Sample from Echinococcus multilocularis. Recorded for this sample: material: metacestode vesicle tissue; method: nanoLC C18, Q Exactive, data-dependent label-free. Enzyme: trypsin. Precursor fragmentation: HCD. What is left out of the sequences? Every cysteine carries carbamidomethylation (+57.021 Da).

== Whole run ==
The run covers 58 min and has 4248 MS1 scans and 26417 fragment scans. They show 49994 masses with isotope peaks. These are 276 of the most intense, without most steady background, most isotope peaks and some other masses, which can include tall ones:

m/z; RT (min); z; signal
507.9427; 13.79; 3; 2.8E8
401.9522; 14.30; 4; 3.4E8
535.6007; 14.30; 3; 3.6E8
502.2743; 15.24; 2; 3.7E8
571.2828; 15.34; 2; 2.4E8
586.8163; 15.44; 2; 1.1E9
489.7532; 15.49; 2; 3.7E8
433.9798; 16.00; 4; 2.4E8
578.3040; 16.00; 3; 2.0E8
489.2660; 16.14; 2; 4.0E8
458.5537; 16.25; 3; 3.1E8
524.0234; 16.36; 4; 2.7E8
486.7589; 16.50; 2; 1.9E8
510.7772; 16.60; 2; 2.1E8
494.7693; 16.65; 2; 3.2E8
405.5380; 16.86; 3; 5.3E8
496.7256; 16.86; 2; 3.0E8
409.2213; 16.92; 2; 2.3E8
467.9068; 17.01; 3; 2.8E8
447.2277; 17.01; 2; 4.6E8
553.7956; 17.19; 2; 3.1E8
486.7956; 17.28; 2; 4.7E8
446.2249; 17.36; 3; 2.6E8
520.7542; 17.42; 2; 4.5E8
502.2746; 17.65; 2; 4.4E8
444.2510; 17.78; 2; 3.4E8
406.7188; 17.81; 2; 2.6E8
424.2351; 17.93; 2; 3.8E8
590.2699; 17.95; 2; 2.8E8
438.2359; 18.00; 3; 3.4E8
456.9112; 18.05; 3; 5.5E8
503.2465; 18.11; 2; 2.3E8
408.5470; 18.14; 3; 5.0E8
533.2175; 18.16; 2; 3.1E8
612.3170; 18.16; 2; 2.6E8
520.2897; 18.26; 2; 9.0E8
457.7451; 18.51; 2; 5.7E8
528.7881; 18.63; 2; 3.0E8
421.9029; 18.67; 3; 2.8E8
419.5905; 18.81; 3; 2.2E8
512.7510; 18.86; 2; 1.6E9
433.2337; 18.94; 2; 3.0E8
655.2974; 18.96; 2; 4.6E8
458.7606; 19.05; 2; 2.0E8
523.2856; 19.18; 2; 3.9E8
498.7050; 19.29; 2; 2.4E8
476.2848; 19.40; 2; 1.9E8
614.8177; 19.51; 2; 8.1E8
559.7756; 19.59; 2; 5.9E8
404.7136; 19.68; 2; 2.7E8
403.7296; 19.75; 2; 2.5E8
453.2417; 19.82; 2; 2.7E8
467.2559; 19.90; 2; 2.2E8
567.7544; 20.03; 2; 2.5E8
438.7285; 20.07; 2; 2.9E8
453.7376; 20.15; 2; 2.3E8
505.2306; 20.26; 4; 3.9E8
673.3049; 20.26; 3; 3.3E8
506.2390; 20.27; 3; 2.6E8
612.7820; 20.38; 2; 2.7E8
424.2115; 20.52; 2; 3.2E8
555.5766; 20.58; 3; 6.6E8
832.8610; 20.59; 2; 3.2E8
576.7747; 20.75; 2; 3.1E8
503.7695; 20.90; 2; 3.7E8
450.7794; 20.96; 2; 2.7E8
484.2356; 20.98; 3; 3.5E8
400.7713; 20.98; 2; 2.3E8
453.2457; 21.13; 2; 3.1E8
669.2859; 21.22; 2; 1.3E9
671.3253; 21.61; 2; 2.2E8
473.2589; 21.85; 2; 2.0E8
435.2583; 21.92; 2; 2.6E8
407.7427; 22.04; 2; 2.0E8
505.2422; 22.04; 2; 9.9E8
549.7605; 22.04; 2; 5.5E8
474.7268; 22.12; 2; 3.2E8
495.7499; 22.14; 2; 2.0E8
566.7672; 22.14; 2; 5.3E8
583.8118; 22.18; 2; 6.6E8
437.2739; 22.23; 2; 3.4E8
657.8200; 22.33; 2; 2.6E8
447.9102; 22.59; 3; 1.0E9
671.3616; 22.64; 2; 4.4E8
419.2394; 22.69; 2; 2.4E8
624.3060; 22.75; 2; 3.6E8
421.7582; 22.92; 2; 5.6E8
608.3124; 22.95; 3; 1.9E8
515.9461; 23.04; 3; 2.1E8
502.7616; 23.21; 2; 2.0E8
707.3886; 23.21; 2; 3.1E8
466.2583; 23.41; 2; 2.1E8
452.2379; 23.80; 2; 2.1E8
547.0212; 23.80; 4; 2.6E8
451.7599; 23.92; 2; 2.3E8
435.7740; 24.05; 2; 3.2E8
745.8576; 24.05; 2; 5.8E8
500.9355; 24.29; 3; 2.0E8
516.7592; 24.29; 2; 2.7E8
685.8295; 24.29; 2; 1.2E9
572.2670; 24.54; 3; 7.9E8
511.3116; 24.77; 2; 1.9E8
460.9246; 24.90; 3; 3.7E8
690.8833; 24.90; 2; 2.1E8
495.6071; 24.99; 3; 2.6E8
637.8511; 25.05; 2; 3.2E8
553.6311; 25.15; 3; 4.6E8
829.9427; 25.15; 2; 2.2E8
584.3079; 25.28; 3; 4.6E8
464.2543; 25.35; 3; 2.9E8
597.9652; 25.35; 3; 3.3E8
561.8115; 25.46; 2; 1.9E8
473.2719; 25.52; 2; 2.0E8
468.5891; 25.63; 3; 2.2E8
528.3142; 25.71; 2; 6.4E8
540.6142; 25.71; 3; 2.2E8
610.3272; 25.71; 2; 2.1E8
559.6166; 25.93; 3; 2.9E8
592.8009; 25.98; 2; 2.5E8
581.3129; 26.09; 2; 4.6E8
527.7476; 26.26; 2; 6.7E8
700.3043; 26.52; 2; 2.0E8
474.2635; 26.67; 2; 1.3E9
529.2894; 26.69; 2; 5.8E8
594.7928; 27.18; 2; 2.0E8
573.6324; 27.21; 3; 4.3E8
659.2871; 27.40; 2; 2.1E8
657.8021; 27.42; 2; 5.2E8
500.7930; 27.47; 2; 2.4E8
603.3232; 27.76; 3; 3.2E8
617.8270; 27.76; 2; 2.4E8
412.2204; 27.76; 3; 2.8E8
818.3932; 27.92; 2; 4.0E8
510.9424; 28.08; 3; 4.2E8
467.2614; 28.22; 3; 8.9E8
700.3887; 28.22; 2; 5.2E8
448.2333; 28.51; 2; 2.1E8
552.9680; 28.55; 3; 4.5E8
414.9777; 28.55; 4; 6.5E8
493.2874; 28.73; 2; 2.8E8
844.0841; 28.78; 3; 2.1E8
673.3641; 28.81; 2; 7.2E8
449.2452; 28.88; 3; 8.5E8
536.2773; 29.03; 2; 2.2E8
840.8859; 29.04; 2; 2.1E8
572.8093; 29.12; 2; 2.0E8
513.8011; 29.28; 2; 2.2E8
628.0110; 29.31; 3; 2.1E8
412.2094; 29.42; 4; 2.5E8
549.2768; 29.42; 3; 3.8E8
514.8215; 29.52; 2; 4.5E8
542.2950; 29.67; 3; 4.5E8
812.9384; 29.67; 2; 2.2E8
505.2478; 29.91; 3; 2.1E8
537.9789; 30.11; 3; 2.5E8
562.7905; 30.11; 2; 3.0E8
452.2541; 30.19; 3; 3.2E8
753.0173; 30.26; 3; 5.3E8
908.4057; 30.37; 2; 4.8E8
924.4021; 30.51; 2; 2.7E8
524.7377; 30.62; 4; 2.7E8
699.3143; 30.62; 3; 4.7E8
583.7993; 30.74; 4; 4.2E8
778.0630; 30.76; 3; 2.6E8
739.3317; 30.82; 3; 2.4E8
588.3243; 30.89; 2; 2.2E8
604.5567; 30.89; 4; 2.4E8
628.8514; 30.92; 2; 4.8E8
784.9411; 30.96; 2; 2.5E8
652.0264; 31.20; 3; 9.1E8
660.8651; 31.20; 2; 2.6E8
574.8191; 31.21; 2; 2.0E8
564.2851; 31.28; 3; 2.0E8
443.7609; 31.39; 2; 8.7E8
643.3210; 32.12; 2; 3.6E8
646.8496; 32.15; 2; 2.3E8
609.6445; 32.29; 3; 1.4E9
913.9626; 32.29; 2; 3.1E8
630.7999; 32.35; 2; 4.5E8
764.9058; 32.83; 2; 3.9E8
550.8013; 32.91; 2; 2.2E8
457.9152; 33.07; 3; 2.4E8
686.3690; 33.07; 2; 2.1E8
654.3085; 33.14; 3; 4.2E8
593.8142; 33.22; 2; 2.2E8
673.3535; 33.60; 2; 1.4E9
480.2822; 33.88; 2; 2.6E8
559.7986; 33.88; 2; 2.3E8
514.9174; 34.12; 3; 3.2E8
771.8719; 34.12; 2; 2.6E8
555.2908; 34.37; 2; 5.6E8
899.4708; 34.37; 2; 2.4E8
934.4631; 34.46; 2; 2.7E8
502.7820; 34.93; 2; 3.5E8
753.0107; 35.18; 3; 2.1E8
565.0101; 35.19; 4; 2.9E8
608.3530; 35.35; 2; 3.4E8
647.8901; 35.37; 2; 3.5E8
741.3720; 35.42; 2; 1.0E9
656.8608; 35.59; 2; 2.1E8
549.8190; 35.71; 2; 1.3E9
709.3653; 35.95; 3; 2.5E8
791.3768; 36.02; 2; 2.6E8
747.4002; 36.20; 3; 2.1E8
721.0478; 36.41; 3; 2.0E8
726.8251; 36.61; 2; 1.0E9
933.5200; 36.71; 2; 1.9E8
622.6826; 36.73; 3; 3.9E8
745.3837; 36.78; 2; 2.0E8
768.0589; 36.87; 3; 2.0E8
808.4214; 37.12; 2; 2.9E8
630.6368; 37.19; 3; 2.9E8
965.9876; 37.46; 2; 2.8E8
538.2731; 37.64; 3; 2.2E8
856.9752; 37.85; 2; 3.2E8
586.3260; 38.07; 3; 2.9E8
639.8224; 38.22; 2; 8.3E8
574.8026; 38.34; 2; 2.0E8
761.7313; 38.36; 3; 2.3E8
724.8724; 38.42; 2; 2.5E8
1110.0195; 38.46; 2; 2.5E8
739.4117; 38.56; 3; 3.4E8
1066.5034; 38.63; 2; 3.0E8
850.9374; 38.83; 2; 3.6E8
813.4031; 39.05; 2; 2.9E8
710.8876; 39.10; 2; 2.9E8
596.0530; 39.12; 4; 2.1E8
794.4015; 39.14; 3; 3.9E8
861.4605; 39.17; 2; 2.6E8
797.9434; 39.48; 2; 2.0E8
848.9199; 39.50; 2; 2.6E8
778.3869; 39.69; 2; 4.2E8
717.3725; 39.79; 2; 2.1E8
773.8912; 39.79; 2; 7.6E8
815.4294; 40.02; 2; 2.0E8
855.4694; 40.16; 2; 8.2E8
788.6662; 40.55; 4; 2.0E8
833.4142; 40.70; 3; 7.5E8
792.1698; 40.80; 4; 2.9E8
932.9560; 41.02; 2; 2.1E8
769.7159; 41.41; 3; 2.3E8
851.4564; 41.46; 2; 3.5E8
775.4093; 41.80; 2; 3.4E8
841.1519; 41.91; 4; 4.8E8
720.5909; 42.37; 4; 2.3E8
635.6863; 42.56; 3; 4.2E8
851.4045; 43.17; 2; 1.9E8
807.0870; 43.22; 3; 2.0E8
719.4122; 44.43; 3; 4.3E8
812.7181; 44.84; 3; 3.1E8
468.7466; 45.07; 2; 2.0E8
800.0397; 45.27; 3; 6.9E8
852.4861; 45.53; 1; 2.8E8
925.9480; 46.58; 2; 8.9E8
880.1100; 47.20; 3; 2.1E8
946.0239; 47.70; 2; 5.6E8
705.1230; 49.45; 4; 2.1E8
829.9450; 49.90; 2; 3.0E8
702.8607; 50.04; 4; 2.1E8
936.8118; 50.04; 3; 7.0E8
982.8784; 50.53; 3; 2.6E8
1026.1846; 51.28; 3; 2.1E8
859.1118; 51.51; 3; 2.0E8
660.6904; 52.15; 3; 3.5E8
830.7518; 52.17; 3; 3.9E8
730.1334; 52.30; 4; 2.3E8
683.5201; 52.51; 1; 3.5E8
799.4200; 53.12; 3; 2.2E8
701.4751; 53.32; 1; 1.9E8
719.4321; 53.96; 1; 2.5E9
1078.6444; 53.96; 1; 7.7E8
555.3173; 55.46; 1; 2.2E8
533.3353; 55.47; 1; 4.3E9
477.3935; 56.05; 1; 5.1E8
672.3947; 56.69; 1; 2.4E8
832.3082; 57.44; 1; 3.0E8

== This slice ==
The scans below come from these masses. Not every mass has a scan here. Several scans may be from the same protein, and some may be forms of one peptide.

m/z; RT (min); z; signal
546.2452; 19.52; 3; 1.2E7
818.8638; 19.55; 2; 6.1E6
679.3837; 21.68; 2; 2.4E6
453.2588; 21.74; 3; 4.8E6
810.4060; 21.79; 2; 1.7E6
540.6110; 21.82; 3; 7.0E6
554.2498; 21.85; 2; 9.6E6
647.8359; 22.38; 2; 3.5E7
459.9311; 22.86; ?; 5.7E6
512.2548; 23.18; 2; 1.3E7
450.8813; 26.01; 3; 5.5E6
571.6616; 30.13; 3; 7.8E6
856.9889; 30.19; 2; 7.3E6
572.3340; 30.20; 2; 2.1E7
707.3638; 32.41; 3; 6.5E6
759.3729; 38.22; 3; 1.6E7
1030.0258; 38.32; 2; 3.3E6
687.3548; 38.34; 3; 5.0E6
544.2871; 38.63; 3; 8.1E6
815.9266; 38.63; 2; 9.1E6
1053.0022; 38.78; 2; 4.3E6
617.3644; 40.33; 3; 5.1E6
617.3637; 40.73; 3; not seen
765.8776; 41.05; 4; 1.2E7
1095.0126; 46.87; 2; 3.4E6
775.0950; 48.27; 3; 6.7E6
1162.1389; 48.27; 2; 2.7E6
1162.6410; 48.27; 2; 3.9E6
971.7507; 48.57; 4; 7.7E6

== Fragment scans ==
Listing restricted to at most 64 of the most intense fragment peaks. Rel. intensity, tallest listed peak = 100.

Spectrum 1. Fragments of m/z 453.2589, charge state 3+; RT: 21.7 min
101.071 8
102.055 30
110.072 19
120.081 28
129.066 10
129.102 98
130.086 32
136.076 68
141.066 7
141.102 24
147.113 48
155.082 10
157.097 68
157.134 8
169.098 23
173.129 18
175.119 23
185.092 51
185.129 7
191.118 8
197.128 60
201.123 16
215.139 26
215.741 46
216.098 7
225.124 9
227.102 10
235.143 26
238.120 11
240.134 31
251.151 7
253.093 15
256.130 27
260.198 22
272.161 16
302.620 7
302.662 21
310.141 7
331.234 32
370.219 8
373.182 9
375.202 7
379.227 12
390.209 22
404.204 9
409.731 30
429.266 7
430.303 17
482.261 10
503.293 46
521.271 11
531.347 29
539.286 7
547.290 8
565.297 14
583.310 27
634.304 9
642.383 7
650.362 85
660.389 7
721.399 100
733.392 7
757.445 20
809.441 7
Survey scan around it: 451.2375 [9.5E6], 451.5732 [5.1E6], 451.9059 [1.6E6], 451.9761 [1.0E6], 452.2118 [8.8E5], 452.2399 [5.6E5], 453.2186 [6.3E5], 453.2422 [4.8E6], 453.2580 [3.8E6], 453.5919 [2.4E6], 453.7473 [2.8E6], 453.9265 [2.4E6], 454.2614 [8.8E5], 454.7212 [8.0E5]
Potential peptides:
1. ELEKTPETVALK (0.99)
Peak annotations: {"a1": 102.055, "y1-H2O": 129.102, "y1-NH3": 130.086, "y1": 147.113, "a2": 215.139, "b2-H2O": 225.124, "y2": 260.198, "internal TVA": 272.161, "y3": 331.234, "y7-H2O²⁺": 370.219, "y7²⁺": 379.227, "y4": 430.303, "b4-H2O": 482.261, "y5": 531.347, "b5-H2O": 583.310, "y6-H2O": 642.383, "y6": 660.389, "y7": 757.445}
Probably co-isolated: SPAFINTR, 2+, precursor 453.25. Ions: y1 175.119, b2 185.092, b3 256.130, y3 390.209, y4 503.293, y5 650.362, y6 721.399

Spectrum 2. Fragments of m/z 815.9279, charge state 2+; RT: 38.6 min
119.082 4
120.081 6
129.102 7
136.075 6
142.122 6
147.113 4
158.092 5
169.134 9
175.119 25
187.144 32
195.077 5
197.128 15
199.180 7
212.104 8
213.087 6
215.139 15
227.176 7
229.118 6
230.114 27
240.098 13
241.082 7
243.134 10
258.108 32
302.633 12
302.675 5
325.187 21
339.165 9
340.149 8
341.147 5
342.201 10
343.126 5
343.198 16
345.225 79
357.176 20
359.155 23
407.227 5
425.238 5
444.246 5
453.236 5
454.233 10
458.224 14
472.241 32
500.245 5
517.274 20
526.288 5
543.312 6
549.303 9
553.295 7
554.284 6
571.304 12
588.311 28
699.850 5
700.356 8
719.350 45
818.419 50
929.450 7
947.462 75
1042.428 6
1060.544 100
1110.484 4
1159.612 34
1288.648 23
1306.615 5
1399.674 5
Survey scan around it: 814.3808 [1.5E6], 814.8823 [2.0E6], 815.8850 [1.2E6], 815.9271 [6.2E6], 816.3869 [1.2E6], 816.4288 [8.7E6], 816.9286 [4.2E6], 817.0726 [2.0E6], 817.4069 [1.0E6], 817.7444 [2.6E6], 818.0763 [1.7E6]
Potential peptides:
1. LTQEVIEVMAGDGLR (0.99)
Peak annotations: {"y1-NH3": 158.092, "y1": 175.119, "a2": 187.144, "b2-H2O": 197.128, "internal TQ-H2O": 212.104, "b2": 215.139, "internal EV": 229.118, "internal TQ": 230.114, "internal QE-H2O": 240.098, "internal IE": 243.134, "internal QE": 258.108, "b3-H2O": 325.187, "internal QEV-H2O": 339.165, "internal TQE-H2O": 341.147, "internal EVI": 342.201, "b3": 343.198, "y3": 345.225, "internal QEV": 357.176, "internal TQE": 359.155, "a4": 444.246, "b4-H2O": 454.233, "internal TQEV": 458.224, "b4": 472.241, "y5-NH3": 500.245, "y5": 517.274, "a5": 543.312, "b5-H2O": 553.295, "b5-NH3": 554.284, "b5": 571.304, "y6": 588.311, "y13-H2O²⁺": 699.850, "y13-H2O²⁺ isotope": 700.356, "y7": 719.350, "y8": 818.419, "y9-H2O": 929.450, "y9": 947.462, "y10": 1060.544, "y11": 1159.612, "y12": 1288.648}

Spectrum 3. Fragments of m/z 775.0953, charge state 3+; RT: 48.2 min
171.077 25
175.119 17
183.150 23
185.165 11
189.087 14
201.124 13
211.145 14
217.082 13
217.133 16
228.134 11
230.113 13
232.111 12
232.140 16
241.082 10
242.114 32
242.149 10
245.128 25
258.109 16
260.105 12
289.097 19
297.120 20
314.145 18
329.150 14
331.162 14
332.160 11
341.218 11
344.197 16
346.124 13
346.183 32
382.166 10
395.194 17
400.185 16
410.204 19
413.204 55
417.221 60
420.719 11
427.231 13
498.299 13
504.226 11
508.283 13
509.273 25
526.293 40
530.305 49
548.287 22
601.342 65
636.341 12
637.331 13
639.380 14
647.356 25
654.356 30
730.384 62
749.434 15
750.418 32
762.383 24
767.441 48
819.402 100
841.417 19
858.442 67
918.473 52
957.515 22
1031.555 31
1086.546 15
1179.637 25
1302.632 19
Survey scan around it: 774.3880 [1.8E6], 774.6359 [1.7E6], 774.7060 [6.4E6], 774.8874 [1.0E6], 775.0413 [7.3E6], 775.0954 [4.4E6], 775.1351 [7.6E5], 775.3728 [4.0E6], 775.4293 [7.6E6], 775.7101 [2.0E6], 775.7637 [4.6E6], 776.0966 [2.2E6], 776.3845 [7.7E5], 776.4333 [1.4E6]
Potential peptides:
1. QGQLVQLPISDILVGDVCQIK (0.99)
Peak annotations: {"internal LP-CO": 183.150, "internal IS": 201.124, "internal LP": 211.145, "internal VQ": 228.134, "internal VC-CO": 232.111, "internal QL": 242.149, "internal VC": 260.105, "internal CQ": 289.097, "b3-NH3": 297.120, "b3": 314.145, "internal QLV": 341.218, "y7²⁺": 410.204, "internal PISD": 413.204, "b4": 427.231, "b5-H2O": 508.283, "b5-NH3": 509.273, "b5": 526.293, "y4": 548.287, "b6-H2O": 636.341, "b6-NH3": 637.331, "y5": 647.356, "b6": 654.356, "b7-H2O": 749.434, "b7-NH3": 750.418, "y6": 762.383, "b7": 767.441, "y7": 819.402, "y8": 918.473, "y9": 1031.555, "b11": 1179.637}

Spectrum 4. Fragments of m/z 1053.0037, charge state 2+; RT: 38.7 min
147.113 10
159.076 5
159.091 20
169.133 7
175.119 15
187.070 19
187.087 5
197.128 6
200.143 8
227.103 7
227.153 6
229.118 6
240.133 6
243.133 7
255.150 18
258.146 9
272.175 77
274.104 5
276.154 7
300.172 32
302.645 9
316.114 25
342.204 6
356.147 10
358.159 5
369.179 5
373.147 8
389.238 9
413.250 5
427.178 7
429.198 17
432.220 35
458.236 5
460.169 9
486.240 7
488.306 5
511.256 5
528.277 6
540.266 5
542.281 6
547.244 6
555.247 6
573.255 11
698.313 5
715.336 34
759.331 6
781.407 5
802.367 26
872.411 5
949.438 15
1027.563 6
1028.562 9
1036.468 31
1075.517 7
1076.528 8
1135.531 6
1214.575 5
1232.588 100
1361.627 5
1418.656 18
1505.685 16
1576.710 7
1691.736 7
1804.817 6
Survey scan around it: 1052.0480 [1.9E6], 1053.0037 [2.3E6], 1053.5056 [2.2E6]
Potential peptides:
1. WILDASGEPVSFSPADQER as its M+1 isotope (0.99)
Peak annotations: {"internal AS": 159.076, "imm(W)": 159.091, "internal PV-CO": 169.133, "y1": 175.119, "internal DA": 187.070, "internal PV": 197.128, "internal EP": 227.103, "internal LD": 229.118, "a2": 272.175, "internal DAS": 274.104, "b2": 300.172, "internal ILD": 342.204, "b3": 413.250, "y3": 432.220, "b4": 528.277, "y4": 547.244, "y6-NH3": 698.313, "y6": 715.336, "y7": 802.367, "b8": 872.411, "y8": 949.438, "y9": 1036.468, "y10": 1135.531, "y11-H2O": 1214.575, "y11": 1232.588, "y12": 1361.627, "y13": 1418.656, "y14": 1505.685, "y15": 1576.710, "y16": 1691.736, "y17": 1804.817}

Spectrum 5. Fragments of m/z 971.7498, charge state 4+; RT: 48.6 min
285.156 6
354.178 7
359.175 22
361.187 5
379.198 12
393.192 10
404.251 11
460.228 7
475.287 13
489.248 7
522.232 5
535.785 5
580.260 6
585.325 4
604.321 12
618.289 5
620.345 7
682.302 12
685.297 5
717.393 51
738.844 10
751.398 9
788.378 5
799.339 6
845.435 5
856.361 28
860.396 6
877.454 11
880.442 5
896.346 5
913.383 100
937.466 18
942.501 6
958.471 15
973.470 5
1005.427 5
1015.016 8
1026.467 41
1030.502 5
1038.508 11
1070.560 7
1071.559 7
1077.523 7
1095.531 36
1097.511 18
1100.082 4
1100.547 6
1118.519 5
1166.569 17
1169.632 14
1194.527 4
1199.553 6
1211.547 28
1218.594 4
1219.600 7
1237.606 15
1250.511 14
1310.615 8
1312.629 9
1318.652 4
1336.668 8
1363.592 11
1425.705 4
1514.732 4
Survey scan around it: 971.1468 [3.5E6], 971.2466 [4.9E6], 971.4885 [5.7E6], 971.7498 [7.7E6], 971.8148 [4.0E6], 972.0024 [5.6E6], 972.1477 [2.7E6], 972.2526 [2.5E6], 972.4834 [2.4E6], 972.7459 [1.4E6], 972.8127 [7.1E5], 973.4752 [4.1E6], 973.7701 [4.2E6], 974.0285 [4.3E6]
Potential peptides:
1. LLPPPSPGALPQQVGNKTDCALLGFVNAIGGNYESMR as its M+2 isotope (0.90)
Peak annotations: {"internal QVG": 285.156, "internal PQQ": 354.178, "internal FVN": 361.187, "internal PPPS": 379.198, "y3": 393.192, "y4": 522.232, "y5": 685.297, "y6": 799.339, "y7": 856.361, "y8": 913.383, "y9": 1026.467, "b21²⁺": 1071.559, "y10": 1097.511, "y11-NH3": 1194.527, "y11": 1211.547, "y12": 1310.615}

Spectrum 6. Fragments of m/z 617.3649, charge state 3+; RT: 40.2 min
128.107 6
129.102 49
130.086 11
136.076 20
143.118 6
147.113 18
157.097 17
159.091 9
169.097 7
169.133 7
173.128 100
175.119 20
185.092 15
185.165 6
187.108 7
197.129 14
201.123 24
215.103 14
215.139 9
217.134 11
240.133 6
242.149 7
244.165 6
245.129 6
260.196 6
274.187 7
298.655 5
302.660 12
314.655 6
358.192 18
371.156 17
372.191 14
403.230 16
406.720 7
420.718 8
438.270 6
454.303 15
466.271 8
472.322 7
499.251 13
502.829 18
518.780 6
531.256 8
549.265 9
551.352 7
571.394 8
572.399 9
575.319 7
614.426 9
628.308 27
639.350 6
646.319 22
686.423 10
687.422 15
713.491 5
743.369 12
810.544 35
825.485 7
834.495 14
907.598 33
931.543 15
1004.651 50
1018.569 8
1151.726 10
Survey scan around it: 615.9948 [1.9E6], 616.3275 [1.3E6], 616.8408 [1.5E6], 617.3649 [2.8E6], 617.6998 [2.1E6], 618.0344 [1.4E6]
Potential peptides:
1. TVPSGEKFPPPVLQLLK (0.99)
Peak annotations: {"y1-H2O": 129.102, "y1-NH3": 130.086, "y1": 147.113, "a2": 173.128, "b2": 201.123, "y2": 260.196, "internal PSGE": 371.156, "internal PVLQ": 438.270, "y8²⁺": 454.303, "internal PSGEK": 499.251, "y9²⁺": 502.829, "internal PVLQL": 551.352, "y5": 614.426, "internal PSGEKF": 646.319, "y6": 713.491, "y7": 810.544, "y15²⁺": 825.485, "y8": 907.598, "y9": 1004.651, "y10": 1151.726}

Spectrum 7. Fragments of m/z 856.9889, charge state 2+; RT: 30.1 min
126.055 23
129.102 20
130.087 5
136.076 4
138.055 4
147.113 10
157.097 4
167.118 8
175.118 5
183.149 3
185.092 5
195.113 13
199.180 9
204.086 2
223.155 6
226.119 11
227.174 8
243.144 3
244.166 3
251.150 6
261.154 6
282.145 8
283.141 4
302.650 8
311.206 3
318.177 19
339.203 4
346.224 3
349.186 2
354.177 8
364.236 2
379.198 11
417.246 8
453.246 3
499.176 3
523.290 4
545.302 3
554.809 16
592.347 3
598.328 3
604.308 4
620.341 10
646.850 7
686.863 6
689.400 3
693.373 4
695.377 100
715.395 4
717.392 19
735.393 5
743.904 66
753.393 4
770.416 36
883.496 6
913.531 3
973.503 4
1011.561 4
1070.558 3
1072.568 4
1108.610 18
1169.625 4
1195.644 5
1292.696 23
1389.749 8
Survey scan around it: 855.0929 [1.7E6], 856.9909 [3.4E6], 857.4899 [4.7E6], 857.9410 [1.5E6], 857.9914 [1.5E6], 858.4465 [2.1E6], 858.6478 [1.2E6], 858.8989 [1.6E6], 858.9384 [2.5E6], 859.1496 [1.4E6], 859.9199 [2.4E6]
Potential peptides:
1. LLPPPSPGALPQQVGNK (0.99)
Peak annotations: {"y1-H2O": 129.102, "y1-NH3": 130.087, "y1": 147.113, "internal VG": 157.097, "internal PP-CO": 167.118, "internal PS": 185.092, "internal PP": 195.113, "a2": 199.180, "internal PQ": 226.119, "b2": 227.174, "y2-H2O": 243.144, "y2": 261.154, "internal PPS": 282.145, "y3": 318.177, "internal LPQ": 339.203, "internal PQQ": 354.177, "internal PPPS": 379.198, "y4": 417.246, "internal PQQV": 453.246, "internal PSPGAL": 523.290, "y5": 545.302, "y11²⁺": 554.809, "y12²⁺": 598.328, "y13²⁺": 646.850, "y14-NH3²⁺": 686.863, "y14²⁺": 695.377, "y15-NH3²⁺": 735.393, "y15²⁺": 743.904, "y7-NH3": 753.393, "y7": 770.416, "y8": 883.496, "y10": 1011.561, "y11": 1108.610, "y12": 1195.644, "y13": 1292.696, "y14": 1389.749}

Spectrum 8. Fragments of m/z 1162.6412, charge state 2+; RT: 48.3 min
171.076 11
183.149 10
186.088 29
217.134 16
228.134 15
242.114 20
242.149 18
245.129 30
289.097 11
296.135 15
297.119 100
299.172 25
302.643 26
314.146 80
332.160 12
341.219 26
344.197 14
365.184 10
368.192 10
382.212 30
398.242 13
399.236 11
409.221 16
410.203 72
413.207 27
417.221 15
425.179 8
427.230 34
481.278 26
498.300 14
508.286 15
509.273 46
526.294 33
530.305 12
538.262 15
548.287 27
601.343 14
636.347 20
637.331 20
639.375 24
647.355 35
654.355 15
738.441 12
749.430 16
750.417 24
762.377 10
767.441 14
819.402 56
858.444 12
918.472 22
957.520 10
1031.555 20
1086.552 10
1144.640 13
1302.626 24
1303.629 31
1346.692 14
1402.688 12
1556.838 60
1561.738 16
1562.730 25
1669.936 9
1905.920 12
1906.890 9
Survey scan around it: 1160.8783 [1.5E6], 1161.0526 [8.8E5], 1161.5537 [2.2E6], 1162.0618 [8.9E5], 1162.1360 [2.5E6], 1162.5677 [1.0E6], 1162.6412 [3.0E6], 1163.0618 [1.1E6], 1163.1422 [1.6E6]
Potential peptides:
1. QGQLVQLPISDILVGDVCQIK as its M+1 isotope (0.99)
Peak annotations: {"b2": 186.088, "internal VQ": 228.134, "internal QL": 242.149, "internal CQ": 289.097, "b3-H2O": 296.135, "b3-NH3": 297.119, "internal GQL": 299.172, "b3": 314.146, "internal QLV": 341.219, "internal GQLV": 398.242, "a4": 399.236, "b4-H2O": 409.221, "b4-NH3": 410.203, "internal PISD": 413.207, "b4": 427.230, "b5-H2O": 508.286, "b5-NH3": 509.273, "b5": 526.294, "y4": 548.287, "b6-H2O": 636.347, "b6-NH3": 637.331, "internal PISDIL": 639.375, "y5": 647.355, "b6": 654.355, "b7-H2O": 749.430, "b7-NH3": 750.417, "y6": 762.377, "b7": 767.441, "y7": 819.402, "y8": 918.472, "y9": 1031.555, "y10": 1144.640, "y12": 1346.692, "y14": 1556.838}

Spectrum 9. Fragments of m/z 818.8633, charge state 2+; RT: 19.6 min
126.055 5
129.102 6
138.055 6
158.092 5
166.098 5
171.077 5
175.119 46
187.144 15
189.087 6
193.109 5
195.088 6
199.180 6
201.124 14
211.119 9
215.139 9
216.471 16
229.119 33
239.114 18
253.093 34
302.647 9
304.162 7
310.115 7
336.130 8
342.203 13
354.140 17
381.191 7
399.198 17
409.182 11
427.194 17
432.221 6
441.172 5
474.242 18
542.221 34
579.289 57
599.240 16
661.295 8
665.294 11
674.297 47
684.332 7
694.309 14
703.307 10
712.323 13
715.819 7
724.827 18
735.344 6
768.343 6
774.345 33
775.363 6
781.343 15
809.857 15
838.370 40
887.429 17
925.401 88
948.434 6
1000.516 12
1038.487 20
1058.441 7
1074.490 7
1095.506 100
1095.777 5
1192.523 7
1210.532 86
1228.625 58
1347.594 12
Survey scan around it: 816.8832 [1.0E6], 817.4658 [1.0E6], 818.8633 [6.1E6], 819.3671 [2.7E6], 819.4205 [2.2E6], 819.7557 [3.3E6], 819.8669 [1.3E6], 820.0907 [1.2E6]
Potential peptides:
1. TSTHDGLSGSDFQER (0.99)
Peak annotations: {"y1-NH3": 158.092, "b2-H2O": 171.077, "y1": 175.119, "b2": 189.087, "internal LS": 201.124, "internal TH-CO": 211.119, "internal TH": 239.114, "internal HD": 253.093, "y2": 304.162, "internal HDG": 310.115, "internal THD-H2O": 336.130, "internal THD": 354.140, "a4": 399.198, "b4-H2O": 409.182, "b4": 427.194, "y3": 432.221, "internal STHD": 441.172, "b5": 542.221, "y4": 579.289, "b6": 599.240, "y12-H2O²⁺": 665.294, "y12²⁺": 674.297, "a7": 684.332, "b7": 712.323, "y13-H2O²⁺": 715.819, "y13²⁺": 724.827, "y14²⁺": 768.343, "y6": 781.343, "prec-H2O²⁺": 809.857, "y7": 838.370, "y8": 925.401, "y9": 1038.487, "b11": 1058.441, "y10": 1095.506, "y11-H2O": 1192.523, "y11": 1210.532, "y12": 1347.594}

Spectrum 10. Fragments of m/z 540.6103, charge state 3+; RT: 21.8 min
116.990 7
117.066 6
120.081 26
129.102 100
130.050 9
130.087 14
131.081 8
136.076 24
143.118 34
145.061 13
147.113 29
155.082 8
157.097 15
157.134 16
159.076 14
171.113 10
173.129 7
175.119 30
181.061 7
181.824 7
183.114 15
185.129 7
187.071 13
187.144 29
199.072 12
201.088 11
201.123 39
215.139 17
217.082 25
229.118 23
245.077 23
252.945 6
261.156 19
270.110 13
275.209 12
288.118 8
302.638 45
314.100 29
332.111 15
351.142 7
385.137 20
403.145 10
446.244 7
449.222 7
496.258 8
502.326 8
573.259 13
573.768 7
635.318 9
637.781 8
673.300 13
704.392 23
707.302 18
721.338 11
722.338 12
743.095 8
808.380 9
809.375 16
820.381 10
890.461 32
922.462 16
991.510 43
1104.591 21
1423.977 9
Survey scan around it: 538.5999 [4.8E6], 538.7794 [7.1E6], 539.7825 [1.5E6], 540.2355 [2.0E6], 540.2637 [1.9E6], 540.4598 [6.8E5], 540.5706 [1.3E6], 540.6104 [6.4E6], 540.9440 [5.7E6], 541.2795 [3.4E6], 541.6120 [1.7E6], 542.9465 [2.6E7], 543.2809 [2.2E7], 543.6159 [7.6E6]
Potential peptides:
1. IDESALTGESDQVKK (0.99)
Peak annotations: {"y1-H2O": 129.102, "y1-NH3": 130.087, "y1": 147.113, "a2": 201.123, "b2": 229.118, "internal ESA-H2O": 270.110, "y2": 275.209, "internal ESA": 288.118, "internal DES-H2O": 314.100, "internal DES": 332.111, "internal DESA": 403.145, "y9²⁺": 496.258, "y6": 704.392, "y8": 890.461, "y9": 991.510, "y10": 1104.591}

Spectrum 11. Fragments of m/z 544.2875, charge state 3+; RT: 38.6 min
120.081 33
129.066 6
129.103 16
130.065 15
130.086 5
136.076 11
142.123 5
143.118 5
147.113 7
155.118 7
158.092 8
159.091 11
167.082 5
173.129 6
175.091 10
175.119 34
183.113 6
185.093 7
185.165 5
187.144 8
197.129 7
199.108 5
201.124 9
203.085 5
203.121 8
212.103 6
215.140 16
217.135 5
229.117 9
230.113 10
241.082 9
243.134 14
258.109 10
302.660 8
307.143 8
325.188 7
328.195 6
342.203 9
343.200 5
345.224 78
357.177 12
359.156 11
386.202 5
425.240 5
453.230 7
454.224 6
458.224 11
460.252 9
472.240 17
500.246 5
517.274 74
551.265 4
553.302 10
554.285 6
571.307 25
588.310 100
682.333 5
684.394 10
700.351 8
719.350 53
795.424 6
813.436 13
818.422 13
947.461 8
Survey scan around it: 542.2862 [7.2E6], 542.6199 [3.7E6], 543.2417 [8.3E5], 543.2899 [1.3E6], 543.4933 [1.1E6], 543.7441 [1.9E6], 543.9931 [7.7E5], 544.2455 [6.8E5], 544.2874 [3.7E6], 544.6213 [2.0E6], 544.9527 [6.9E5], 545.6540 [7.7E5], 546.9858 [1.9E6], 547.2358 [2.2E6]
The same neutral mass as scan 2, in a different charge state and at about the same time. Shared peaks include scan 2's b5, y1, y3, y5, y6, y7, y8 and y9.
Potential peptides:
1. LTQEVIEVMAGDGLR (0.99)
Peak annotations: {"internal AG": 129.066, "y1-NH3": 158.092, "internal MA-CO": 175.091, "y1": 175.119, "a2": 187.144, "b2-H2O": 197.129, "internal EV-CO": 201.124, "internal MA": 203.085, "internal TQ-H2O": 212.103, "b2": 215.140, "internal EV": 229.117, "internal TQ": 230.113, "internal IE": 243.134, "internal QE": 258.109, "b3-H2O": 325.188, "y3-NH3": 328.195, "internal EVI": 342.203, "b3": 343.200, "y3": 345.224, "internal QEV": 357.177, "internal TQE": 359.156, "internal TQEV": 458.224, "y4": 460.252, "b4": 472.240, "y5-NH3": 500.246, "y5": 517.274, "b5-H2O": 553.302, "b5-NH3": 554.285, "b5": 571.307, "y6": 588.310, "b6": 684.394, "y13-NH3²⁺": 700.351, "y7": 719.350, "b7-H2O": 795.424, "b7": 813.436, "y8": 818.422, "y9": 947.461}

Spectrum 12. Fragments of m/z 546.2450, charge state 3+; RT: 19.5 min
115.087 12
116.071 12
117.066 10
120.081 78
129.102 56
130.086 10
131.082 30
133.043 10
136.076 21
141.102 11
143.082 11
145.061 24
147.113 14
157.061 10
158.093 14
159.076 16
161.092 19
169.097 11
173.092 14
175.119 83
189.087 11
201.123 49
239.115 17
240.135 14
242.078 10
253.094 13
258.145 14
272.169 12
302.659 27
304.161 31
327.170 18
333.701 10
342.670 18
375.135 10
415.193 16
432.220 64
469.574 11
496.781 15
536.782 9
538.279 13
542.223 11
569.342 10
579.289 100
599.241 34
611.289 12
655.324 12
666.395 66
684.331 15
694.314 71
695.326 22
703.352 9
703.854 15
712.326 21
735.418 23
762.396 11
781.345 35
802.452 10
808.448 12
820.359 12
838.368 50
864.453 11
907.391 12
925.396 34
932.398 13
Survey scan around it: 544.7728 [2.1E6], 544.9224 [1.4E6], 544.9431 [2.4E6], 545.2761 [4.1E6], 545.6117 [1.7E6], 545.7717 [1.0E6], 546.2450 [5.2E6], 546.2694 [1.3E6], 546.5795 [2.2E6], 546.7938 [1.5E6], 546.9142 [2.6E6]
Same neutral mass as scan 9, at another charge and at about the same time. Recurring here: scan 9's b7, y1, y2, y3, y4, y6, y7 and y8.
Potential peptides:
1. TSTHDGLSGSDFQER (0.99)
Peak annotations: {"internal SG-CO": 117.066, "imm(F)": 120.081, "internal SG": 145.061, "y1-NH3": 158.093, "a2": 161.092, "y1": 175.119, "b2": 189.087, "internal LS": 201.123, "internal TH": 239.115, "internal GLS-H2O": 240.135, "internal HD": 253.094, "internal GLS": 258.145, "y2": 304.161, "y3-NH3": 415.193, "y3": 432.220, "b5": 542.223, "y4": 579.289, "b6": 599.241, "a7": 684.331, "y5": 694.314, "b7": 712.326, "y6": 781.345, "y7-H2O": 820.359, "y7": 838.368, "y8-H2O": 907.391, "y8": 925.396}

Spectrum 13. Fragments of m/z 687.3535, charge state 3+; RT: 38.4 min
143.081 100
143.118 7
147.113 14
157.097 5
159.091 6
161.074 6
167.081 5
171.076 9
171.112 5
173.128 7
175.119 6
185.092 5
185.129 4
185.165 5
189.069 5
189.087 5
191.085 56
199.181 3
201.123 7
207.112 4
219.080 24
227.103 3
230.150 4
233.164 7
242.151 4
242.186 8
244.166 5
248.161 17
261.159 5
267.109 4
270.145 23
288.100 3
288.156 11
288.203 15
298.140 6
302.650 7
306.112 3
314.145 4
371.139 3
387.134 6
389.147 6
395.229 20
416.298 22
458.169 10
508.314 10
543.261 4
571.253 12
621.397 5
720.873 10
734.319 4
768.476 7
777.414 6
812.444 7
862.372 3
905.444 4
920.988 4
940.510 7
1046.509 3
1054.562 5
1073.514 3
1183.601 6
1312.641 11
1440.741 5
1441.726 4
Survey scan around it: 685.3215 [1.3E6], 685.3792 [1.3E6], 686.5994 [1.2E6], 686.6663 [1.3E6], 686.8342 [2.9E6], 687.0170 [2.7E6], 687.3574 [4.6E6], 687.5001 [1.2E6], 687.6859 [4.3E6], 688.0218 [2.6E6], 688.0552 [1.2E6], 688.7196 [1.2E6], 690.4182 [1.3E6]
Potential peptides:
1. SMSTVIKEENGDFLLFTK as its M+1 isotope (0.99)
Peak annotations: {"y1": 147.113, "a2": 191.085, "b2": 219.080, "y2-H2O": 230.150, "y2": 248.161, "internal STV-H2O": 270.145, "b3-H2O": 288.100, "internal STV": 288.156, "b3": 306.112, "b4-H2O": 389.147, "y3": 395.229, "y4": 508.314, "y5": 621.397, "y12²⁺": 720.873, "y13²⁺": 777.414, "y16²⁺": 920.988, "y8": 940.510, "y9": 1054.562, "y10": 1183.601, "y11": 1312.641, "y12": 1440.741}

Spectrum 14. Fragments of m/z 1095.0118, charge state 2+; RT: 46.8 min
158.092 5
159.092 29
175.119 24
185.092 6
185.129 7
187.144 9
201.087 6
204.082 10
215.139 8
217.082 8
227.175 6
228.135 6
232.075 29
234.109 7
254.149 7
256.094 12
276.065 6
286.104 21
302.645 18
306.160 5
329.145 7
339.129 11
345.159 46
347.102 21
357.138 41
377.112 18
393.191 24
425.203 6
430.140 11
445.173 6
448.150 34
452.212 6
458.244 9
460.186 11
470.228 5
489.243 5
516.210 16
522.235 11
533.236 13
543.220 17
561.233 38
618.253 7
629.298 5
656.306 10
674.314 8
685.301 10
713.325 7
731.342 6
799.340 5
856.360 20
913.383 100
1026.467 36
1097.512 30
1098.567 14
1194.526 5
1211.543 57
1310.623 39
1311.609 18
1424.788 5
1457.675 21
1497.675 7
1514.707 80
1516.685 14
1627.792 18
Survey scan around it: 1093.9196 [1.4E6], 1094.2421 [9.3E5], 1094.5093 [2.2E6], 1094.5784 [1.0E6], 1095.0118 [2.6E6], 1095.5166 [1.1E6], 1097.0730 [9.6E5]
Potential peptides:
1. TDCALLGFVNAIGGNYESMR as its M+1 isotope (0.99)
Peak annotations: {"y1-NH3": 158.092, "y1": 175.119, "internal AL": 185.129, "b2": 217.082, "internal LL": 227.175, "internal IGG": 228.135, "internal CA": 232.075, "internal DC": 276.065, "y2": 306.160, "internal CAL": 345.159, "internal DCA": 347.102, "b3": 377.112, "y3": 393.191, "b4-H2O": 430.140, "b4": 448.150, "internal CALL": 458.244, "internal DCAL": 460.186, "y4": 522.235, "a5": 533.236, "b5-H2O": 543.220, "b5": 561.233, "b6-H2O": 656.306, "b6": 674.314, "y5": 685.301, "b7-H2O": 713.325, "b7": 731.342, "y6": 799.340, "y7": 856.360, "y8": 913.383, "y9": 1026.467, "y10": 1097.512, "y11-NH3": 1194.526, "y11": 1211.543, "y12": 1310.623, "y13": 1457.675, "y14-NH3": 1497.675, "y14": 1514.707, "y15": 1627.792}

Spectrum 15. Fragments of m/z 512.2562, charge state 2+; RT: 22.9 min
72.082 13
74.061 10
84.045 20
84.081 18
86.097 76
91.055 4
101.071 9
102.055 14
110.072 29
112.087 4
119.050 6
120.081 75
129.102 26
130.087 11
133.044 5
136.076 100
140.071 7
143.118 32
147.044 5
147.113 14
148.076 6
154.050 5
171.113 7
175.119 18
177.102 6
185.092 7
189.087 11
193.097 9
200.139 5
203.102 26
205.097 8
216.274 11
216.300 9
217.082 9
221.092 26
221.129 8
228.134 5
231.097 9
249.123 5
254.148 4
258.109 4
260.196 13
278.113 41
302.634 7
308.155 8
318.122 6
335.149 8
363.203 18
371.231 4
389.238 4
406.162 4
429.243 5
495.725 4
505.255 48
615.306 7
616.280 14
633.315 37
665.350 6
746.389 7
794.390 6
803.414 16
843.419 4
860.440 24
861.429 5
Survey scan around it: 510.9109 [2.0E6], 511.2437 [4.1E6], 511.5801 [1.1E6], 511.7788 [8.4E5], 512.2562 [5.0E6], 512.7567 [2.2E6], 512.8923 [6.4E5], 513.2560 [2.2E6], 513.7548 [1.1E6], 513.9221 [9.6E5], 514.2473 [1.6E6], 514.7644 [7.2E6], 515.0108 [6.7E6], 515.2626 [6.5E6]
Potential peptides:
1. YGGIQGLCR (0.99)
Peak annotations: {"imm(Q-NH3)": 84.045, "imm(L/I)": 86.097, "imm(Q)": 101.071, "imm(R-NH3)": 112.087, "imm(C(cam))": 133.044, "imm(Y)": 136.076, "internal GI-CO": 143.118, "internal GI": 171.113, "y1": 175.119, "a2": 193.097, "b2": 221.092, "internal GGI": 228.134, "b3": 278.113, "y2-NH3": 318.122, "y2": 335.149, "y4": 505.255, "y5-NH3": 616.280, "y5": 633.315, "y7": 803.414, "y8-NH3": 843.419, "y8": 860.440}

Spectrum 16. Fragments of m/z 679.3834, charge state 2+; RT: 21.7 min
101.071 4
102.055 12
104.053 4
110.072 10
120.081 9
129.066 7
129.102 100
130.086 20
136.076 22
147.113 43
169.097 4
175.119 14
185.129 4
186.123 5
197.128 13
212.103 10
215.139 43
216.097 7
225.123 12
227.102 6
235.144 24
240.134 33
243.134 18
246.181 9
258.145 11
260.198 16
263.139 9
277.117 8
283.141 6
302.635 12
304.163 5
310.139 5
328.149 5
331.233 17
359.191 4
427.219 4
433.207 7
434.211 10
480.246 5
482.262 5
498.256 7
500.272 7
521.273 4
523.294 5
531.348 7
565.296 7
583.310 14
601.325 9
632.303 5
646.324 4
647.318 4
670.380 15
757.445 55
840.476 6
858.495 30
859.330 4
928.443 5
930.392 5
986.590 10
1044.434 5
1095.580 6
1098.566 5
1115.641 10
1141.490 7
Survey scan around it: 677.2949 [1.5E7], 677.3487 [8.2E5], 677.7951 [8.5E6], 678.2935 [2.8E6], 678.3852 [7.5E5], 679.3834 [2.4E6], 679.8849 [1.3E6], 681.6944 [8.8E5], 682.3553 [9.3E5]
Same neutral mass as scan 1, in a different charge state and at about the same time. Shared peaks include scan 1's y1, y2, y3, y5 and y7.
Potential peptides:
1. ELEKTPETVALK (0.99)
Peak annotations: {"a1": 102.055, "y1-H2O": 129.102, "y1-NH3": 130.086, "y1": 147.113, "internal AL": 185.129, "a2": 215.139, "b2-H2O": 225.123, "internal PE": 227.102, "internal EK-H2O": 240.134, "b2": 243.134, "internal EK": 258.145, "y2": 260.198, "internal TPE-H2O": 310.139, "internal TPE": 328.149, "y3": 331.233, "internal EKT": 359.191, "internal PETV": 427.219, "b4-H2O": 482.262, "internal PETVA": 498.256, "b4": 500.272, "y5": 531.348, "b5-H2O": 583.310, "b5": 601.325, "prec-H2O²⁺": 670.380, "y7": 757.445, "y8-H2O": 840.476, "y8": 858.495, "y9": 986.590, "b10": 1098.566, "y10": 1115.641}

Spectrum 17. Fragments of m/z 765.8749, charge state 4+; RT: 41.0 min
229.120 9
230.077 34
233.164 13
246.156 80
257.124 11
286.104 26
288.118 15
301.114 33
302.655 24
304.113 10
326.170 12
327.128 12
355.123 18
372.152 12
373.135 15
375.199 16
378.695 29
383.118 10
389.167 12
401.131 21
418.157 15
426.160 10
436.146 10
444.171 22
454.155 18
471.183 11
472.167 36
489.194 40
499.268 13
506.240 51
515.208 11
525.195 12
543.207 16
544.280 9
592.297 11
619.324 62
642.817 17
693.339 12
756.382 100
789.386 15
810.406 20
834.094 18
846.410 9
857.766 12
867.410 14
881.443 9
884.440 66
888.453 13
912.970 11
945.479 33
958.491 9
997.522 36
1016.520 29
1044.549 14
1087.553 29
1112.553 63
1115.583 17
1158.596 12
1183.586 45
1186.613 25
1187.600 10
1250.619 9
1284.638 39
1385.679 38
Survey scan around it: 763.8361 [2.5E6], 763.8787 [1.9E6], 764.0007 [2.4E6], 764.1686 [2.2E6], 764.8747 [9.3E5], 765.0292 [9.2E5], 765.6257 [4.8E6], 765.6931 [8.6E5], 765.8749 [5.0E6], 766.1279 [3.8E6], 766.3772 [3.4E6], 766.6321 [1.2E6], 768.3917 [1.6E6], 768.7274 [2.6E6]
Potential peptides:
1. STDNAAAGVARPSTFEVTTADLQHLMEAR as its M+1 isotope (0.99)
Peak annotations: {"internal EV": 229.120, "internal DN": 230.077, "y2": 246.156, "internal NAA": 257.124, "b3-H2O": 286.104, "internal TAD": 288.118, "internal DNA": 301.114, "b3": 304.113, "internal DNAA": 372.152, "y3": 375.199, "y6²⁺": 378.695, "internal TTAD": 389.167, "b4-NH3": 401.131, "b4": 418.157, "b5-H2O": 471.183, "b5-NH3": 472.167, "b5": 489.194, "y8²⁺": 499.268, "y4": 506.240, "b6-NH3": 543.207, "y10²⁺": 592.297, "y5": 619.324, "y11²⁺": 642.817, "y12²⁺": 693.339, "y6": 756.382, "y22³⁺": 810.406, "y23³⁺": 834.094, "y24³⁺": 857.766, "y7-NH3": 867.410, "y25³⁺": 881.443, "y7": 884.440, "y8": 997.522, "y9": 1112.553, "y10": 1183.586, "y21²⁺": 1186.613, "y23²⁺": 1250.619, "y11": 1284.638, "y12": 1385.679}

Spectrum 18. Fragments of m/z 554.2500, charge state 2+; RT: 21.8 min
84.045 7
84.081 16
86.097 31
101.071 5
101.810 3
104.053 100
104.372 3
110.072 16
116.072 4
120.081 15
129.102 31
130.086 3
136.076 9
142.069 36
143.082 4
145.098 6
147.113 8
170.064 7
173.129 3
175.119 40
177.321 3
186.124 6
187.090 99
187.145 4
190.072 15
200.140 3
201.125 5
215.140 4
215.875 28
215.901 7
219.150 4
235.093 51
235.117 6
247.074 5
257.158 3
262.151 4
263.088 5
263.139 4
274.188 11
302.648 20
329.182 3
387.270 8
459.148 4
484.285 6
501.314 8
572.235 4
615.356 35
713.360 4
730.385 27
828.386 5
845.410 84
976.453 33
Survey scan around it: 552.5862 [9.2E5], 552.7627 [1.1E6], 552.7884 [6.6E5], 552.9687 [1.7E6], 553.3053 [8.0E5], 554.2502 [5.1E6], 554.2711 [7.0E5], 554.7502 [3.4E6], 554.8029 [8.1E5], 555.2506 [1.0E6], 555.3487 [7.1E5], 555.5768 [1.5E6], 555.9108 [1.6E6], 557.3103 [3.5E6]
Potential peptides:
1. MMDDNNLVR (0.99)
Peak annotations: {"imm(L/I)": 86.097, "imm(M)": 104.053, "y1": 175.119, "a2": 235.093, "internal MD": 247.074, "y2-NH3": 257.158, "b2": 263.088, "y2": 274.188, "y3": 387.270, "internal DDNN": 459.148, "y4-NH3": 484.285, "y4": 501.314, "y5": 615.356, "y6-NH3": 713.360, "y6": 730.385, "y7-NH3": 828.386, "y7": 845.410, "y8": 976.453}

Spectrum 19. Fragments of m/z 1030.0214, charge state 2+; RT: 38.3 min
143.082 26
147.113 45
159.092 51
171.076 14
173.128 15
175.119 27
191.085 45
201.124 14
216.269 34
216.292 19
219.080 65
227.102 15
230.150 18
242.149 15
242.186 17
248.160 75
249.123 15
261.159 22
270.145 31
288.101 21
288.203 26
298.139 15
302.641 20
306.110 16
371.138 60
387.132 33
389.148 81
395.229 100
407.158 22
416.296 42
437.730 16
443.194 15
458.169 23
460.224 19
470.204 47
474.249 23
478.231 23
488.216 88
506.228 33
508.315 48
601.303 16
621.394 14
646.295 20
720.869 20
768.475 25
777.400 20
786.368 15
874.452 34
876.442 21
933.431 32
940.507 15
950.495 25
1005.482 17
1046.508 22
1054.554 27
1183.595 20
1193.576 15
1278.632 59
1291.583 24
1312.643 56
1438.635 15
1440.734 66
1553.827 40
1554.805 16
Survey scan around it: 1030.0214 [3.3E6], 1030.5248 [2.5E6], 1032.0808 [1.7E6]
Potential peptides:
1. SMSTVIKEENGDFLLFTK (0.99)
Peak annotations: {"y1": 147.113, "internal TV-CO": 173.128, "a2": 191.085, "internal TV": 201.124, "b2": 219.080, "y2-H2O": 230.150, "internal IK": 242.186, "y2": 248.160, "internal FT": 249.123, "internal FL": 261.159, "b3-H2O": 288.101, "b3": 306.110, "b4-H2O": 389.148, "y3": 395.229, "b4": 407.158, "a5": 478.231, "b5-H2O": 488.216, "b5": 506.228, "y4": 508.315, "b6-H2O": 601.303, "y5": 621.394, "b12²⁺": 646.295, "y12²⁺": 720.869, "y6": 768.475, "y13²⁺": 777.400, "b8": 876.442, "y8": 940.507, "b9": 1005.482, "y9": 1054.554, "y10": 1183.595, "b12": 1291.583, "y11": 1312.643, "b13": 1438.635, "y12": 1440.734, "y13": 1553.827}

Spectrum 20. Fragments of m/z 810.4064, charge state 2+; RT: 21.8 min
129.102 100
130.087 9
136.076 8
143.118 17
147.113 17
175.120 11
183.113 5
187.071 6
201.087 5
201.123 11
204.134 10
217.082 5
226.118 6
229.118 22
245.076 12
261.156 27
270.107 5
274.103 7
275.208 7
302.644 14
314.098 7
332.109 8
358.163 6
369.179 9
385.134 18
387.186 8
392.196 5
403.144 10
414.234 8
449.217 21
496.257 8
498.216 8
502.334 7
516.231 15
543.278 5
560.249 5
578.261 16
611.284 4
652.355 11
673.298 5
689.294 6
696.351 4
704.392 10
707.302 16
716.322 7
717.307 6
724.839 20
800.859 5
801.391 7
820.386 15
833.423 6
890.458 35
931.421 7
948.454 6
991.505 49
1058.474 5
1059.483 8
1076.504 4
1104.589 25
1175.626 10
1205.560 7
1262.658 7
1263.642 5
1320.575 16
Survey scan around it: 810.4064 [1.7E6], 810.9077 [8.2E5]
Same neutral mass as scan 10, at another charge and at about the same time. Shared peaks include scan 10's b2, y1, y2, y6, y8, y9, y9²⁺ and y10.
Potential peptides:
1. IDESALTGESDQVKK (0.99)
Peak annotations: {"y1-H2O": 129.102, "y1-NH3": 130.087, "y1": 147.113, "a2": 201.123, "b2": 229.118, "internal GES": 274.103, "y2": 275.208, "internal DES-H2O": 314.098, "internal DES": 332.109, "b3": 358.163, "internal DESA": 403.144, "y9²⁺": 496.257, "b5-H2O": 498.216, "y4": 502.334, "b5": 516.231, "y13²⁺": 696.351, "y6": 704.392, "y8": 890.458, "y9": 991.505, "y10": 1104.589, "y11": 1175.626, "y12": 1262.658}

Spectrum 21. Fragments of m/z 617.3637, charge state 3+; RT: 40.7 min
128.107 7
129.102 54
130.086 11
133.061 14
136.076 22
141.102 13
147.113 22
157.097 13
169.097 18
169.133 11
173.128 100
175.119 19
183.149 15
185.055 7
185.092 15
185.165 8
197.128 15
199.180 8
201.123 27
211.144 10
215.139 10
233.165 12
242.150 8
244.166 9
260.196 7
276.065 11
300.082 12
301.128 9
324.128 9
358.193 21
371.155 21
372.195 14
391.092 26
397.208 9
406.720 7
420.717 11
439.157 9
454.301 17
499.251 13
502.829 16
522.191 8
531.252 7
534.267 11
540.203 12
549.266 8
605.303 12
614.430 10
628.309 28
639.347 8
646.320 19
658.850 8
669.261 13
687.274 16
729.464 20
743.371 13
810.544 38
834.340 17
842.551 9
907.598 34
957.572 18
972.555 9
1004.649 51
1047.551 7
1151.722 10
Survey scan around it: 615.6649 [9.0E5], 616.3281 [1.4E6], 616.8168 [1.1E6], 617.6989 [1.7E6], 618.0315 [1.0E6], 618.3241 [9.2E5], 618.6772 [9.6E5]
The same precursor as scan 6. Shared peaks include scan 6's y1, y2, y7, y8, y8²⁺, y9, y9²⁺ and y10.
Potential peptides:
1. TVPSGEKFPPPVLQLLK (0.99)
Peak annotations: {"y1-H2O": 129.102, "y1-NH3": 130.086, "y1": 147.113, "a2": 173.128, "b2": 201.123, "y2": 260.196, "internal PSGE": 371.155, "y8²⁺": 454.301, "internal PSGEK": 499.251, "y9²⁺": 502.829, "internal PSGEKF": 646.320, "y7": 810.544, "y8": 907.598, "y9": 1004.649, "y10": 1151.722}

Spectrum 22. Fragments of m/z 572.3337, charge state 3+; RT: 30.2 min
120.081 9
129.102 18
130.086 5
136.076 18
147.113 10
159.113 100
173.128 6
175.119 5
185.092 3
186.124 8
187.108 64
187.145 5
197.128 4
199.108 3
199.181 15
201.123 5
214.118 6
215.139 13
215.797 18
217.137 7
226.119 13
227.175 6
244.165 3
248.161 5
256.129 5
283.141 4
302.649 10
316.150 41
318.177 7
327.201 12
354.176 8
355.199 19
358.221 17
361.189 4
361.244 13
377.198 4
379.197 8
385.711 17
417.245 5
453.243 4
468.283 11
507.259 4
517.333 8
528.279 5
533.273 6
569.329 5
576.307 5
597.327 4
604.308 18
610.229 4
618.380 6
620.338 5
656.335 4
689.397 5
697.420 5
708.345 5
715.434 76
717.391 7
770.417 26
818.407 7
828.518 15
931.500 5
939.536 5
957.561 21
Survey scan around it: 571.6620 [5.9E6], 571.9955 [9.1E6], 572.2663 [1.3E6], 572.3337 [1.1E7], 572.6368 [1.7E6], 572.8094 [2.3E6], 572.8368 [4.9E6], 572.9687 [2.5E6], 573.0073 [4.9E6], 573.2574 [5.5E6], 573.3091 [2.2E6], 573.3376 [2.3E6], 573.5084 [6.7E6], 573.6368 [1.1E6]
Potential peptides:
1. LLPPPSPGALPQQVGNK as its M+2 isotope (0.75)
2. anything else (0.25)
Peak annotations: {"y1-H2O": 129.102, "y1-NH3": 130.086, "y1": 147.113, "a2": 199.181, "b2": 227.175, "y3": 318.177, "y7-NH3²⁺": 377.198, "y7²⁺": 385.711, "y4": 417.245, "y5-NH3": 528.279, "y6-NH3": 656.335, "y7": 770.417}

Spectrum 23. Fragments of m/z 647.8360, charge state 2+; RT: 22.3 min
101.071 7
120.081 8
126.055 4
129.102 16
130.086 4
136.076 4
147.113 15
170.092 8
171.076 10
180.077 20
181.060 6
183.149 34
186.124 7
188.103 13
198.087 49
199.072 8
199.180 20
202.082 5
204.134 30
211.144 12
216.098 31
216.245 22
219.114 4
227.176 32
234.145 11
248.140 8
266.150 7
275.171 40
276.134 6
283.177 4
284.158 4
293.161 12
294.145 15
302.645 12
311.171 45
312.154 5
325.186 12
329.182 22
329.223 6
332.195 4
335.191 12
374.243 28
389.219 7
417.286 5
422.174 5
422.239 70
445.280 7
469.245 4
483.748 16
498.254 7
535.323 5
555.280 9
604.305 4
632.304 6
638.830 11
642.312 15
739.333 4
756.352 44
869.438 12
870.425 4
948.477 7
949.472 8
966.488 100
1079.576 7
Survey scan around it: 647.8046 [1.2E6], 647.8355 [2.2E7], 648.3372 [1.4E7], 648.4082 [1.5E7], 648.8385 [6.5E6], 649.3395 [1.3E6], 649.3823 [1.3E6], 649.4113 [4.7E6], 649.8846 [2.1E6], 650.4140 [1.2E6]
Potential peptides:
1. QSIPINSGYTSK (0.99)
Peak annotations: {"a1": 101.071, "y1-H2O": 129.102, "y1-NH3": 130.086, "imm(Y)": 136.076, "y1": 147.113, "internal IP-CO": 183.149, "a2": 188.103, "b2-H2O": 198.087, "b2-NH3": 199.072, "internal NS": 202.082, "internal IP": 211.144, "b2": 216.098, "y2": 234.145, "b3-H2O": 311.171, "b3-NH3": 312.154, "internal PIN": 325.186, "b3": 329.182, "y3": 335.191, "y9²⁺": 483.748, "y4": 498.254, "y5": 555.280, "internal PINSGY": 632.304, "prec-H2O²⁺": 638.830, "y6": 642.312, "y7-NH3": 739.333, "y7": 756.352, "y8": 869.438, "y9-H2O": 948.477, "y9-H2O isotope": 949.472, "y9": 966.488, "y10": 1079.576}

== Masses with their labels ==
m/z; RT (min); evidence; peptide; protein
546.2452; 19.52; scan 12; TSTHDGLSGSDFQER; Calcium-transporting ATPase (A0A068XUQ1)
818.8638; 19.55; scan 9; TSTHDGLSGSDFQER; Calcium-transporting ATPase (A0A068XUQ1)
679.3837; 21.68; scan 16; ELEKTPETVALK; Calcium-transporting ATPase (A0A068XUQ1)
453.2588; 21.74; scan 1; ELEKTPETVALK; Calcium-transporting ATPase (A0A068XUQ1)
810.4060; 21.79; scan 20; IDESALTGESDQVKK; Calcium-transporting ATPase (A0A068XUQ1)
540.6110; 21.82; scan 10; IDESALTGESDQVKK; Calcium-transporting ATPase (A0A068XUQ1)
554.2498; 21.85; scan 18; MMDDNNLVR; Calcium-transporting ATPase (A0A068XUQ1)
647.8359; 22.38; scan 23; QSIPINSGYTSK; Calcium-transporting ATPase (A0A068XUQ1)
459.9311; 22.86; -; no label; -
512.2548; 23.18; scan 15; YGGIQGLCR; Calcium-transporting ATPase (A0A068XUQ1)
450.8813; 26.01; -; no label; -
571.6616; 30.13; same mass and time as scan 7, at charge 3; LLPPPSPGALPQQVGNK; Calcium-transporting ATPase (A0A068XUQ1)
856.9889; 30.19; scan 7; LLPPPSPGALPQQVGNK; Calcium-transporting ATPase (A0A068XUQ1)
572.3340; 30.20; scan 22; LLPPPSPGALPQQVGNK as its M+2 isotope (uncertain); Calcium-transporting ATPase (A0A068XUQ1), if the peptide is right
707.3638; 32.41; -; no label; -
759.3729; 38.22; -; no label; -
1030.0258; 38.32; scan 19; SMSTVIKEENGDFLLFTK; Calcium-transporting ATPase (A0A068XUQ1)
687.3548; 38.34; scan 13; SMSTVIKEENGDFLLFTK as its M+1 isotope; Calcium-transporting ATPase (A0A068XUQ1)
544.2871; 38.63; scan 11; LTQEVIEVMAGDGLR; Calcium-transporting ATPase (A0A068XUQ1)
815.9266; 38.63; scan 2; LTQEVIEVMAGDGLR; Calcium-transporting ATPase (A0A068XUQ1)
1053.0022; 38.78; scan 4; WILDASGEPVSFSPADQER as its M+1 isotope; Calcium-transporting ATPase (A0A068XUQ1)
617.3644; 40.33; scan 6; TVPSGEKFPPPVLQLLK; Calcium-transporting ATPase (A0A068XUQ1)
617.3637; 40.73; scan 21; TVPSGEKFPPPVLQLLK; Calcium-transporting ATPase (A0A068XUQ1)
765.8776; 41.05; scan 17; STDNAAAGVARPSTFEVTTADLQHLMEAR as its M+1 isotope; Calcium-transporting ATPase (A0A068XUQ1)
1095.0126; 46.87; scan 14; TDCALLGFVNAIGGNYESMR as its M+1 isotope; Calcium-transporting ATPase (A0A068XUQ1)
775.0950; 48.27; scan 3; QGQLVQLPISDILVGDVCQIK; Calcium-transporting ATPase (A0A068XUQ1)
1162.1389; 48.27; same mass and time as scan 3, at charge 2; QGQLVQLPISDILVGDVCQIK; Calcium-transporting ATPase (A0A068XUQ1)
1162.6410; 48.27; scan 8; QGQLVQLPISDILVGDVCQIK as its M+1 isotope; Calcium-transporting ATPase (A0A068XUQ1)
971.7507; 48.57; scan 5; LLPPPSPGALPQQVGNKTDCALLGFVNAIGGNYESMR as its M+2 isotope; Calcium-transporting ATPase (A0A068XUQ1)

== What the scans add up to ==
- Scans 1, 2, 3, 4, 5, 6, 7, 8, 9, 10, 11, 12, 13, 14, 15, 16, 17, 18, 19, 20, 21 and 23: 15 peptides of Calcium-transporting ATPase (EmuJ_001191500, A0A068XUQ1). These scans cover residues 6-34, 46-54, 58-72, 182-202, 221-235, 305-316, 426-434, 475-540, 560-577 and 589-622 of its 1184 residues. Scan 22 may belong here too.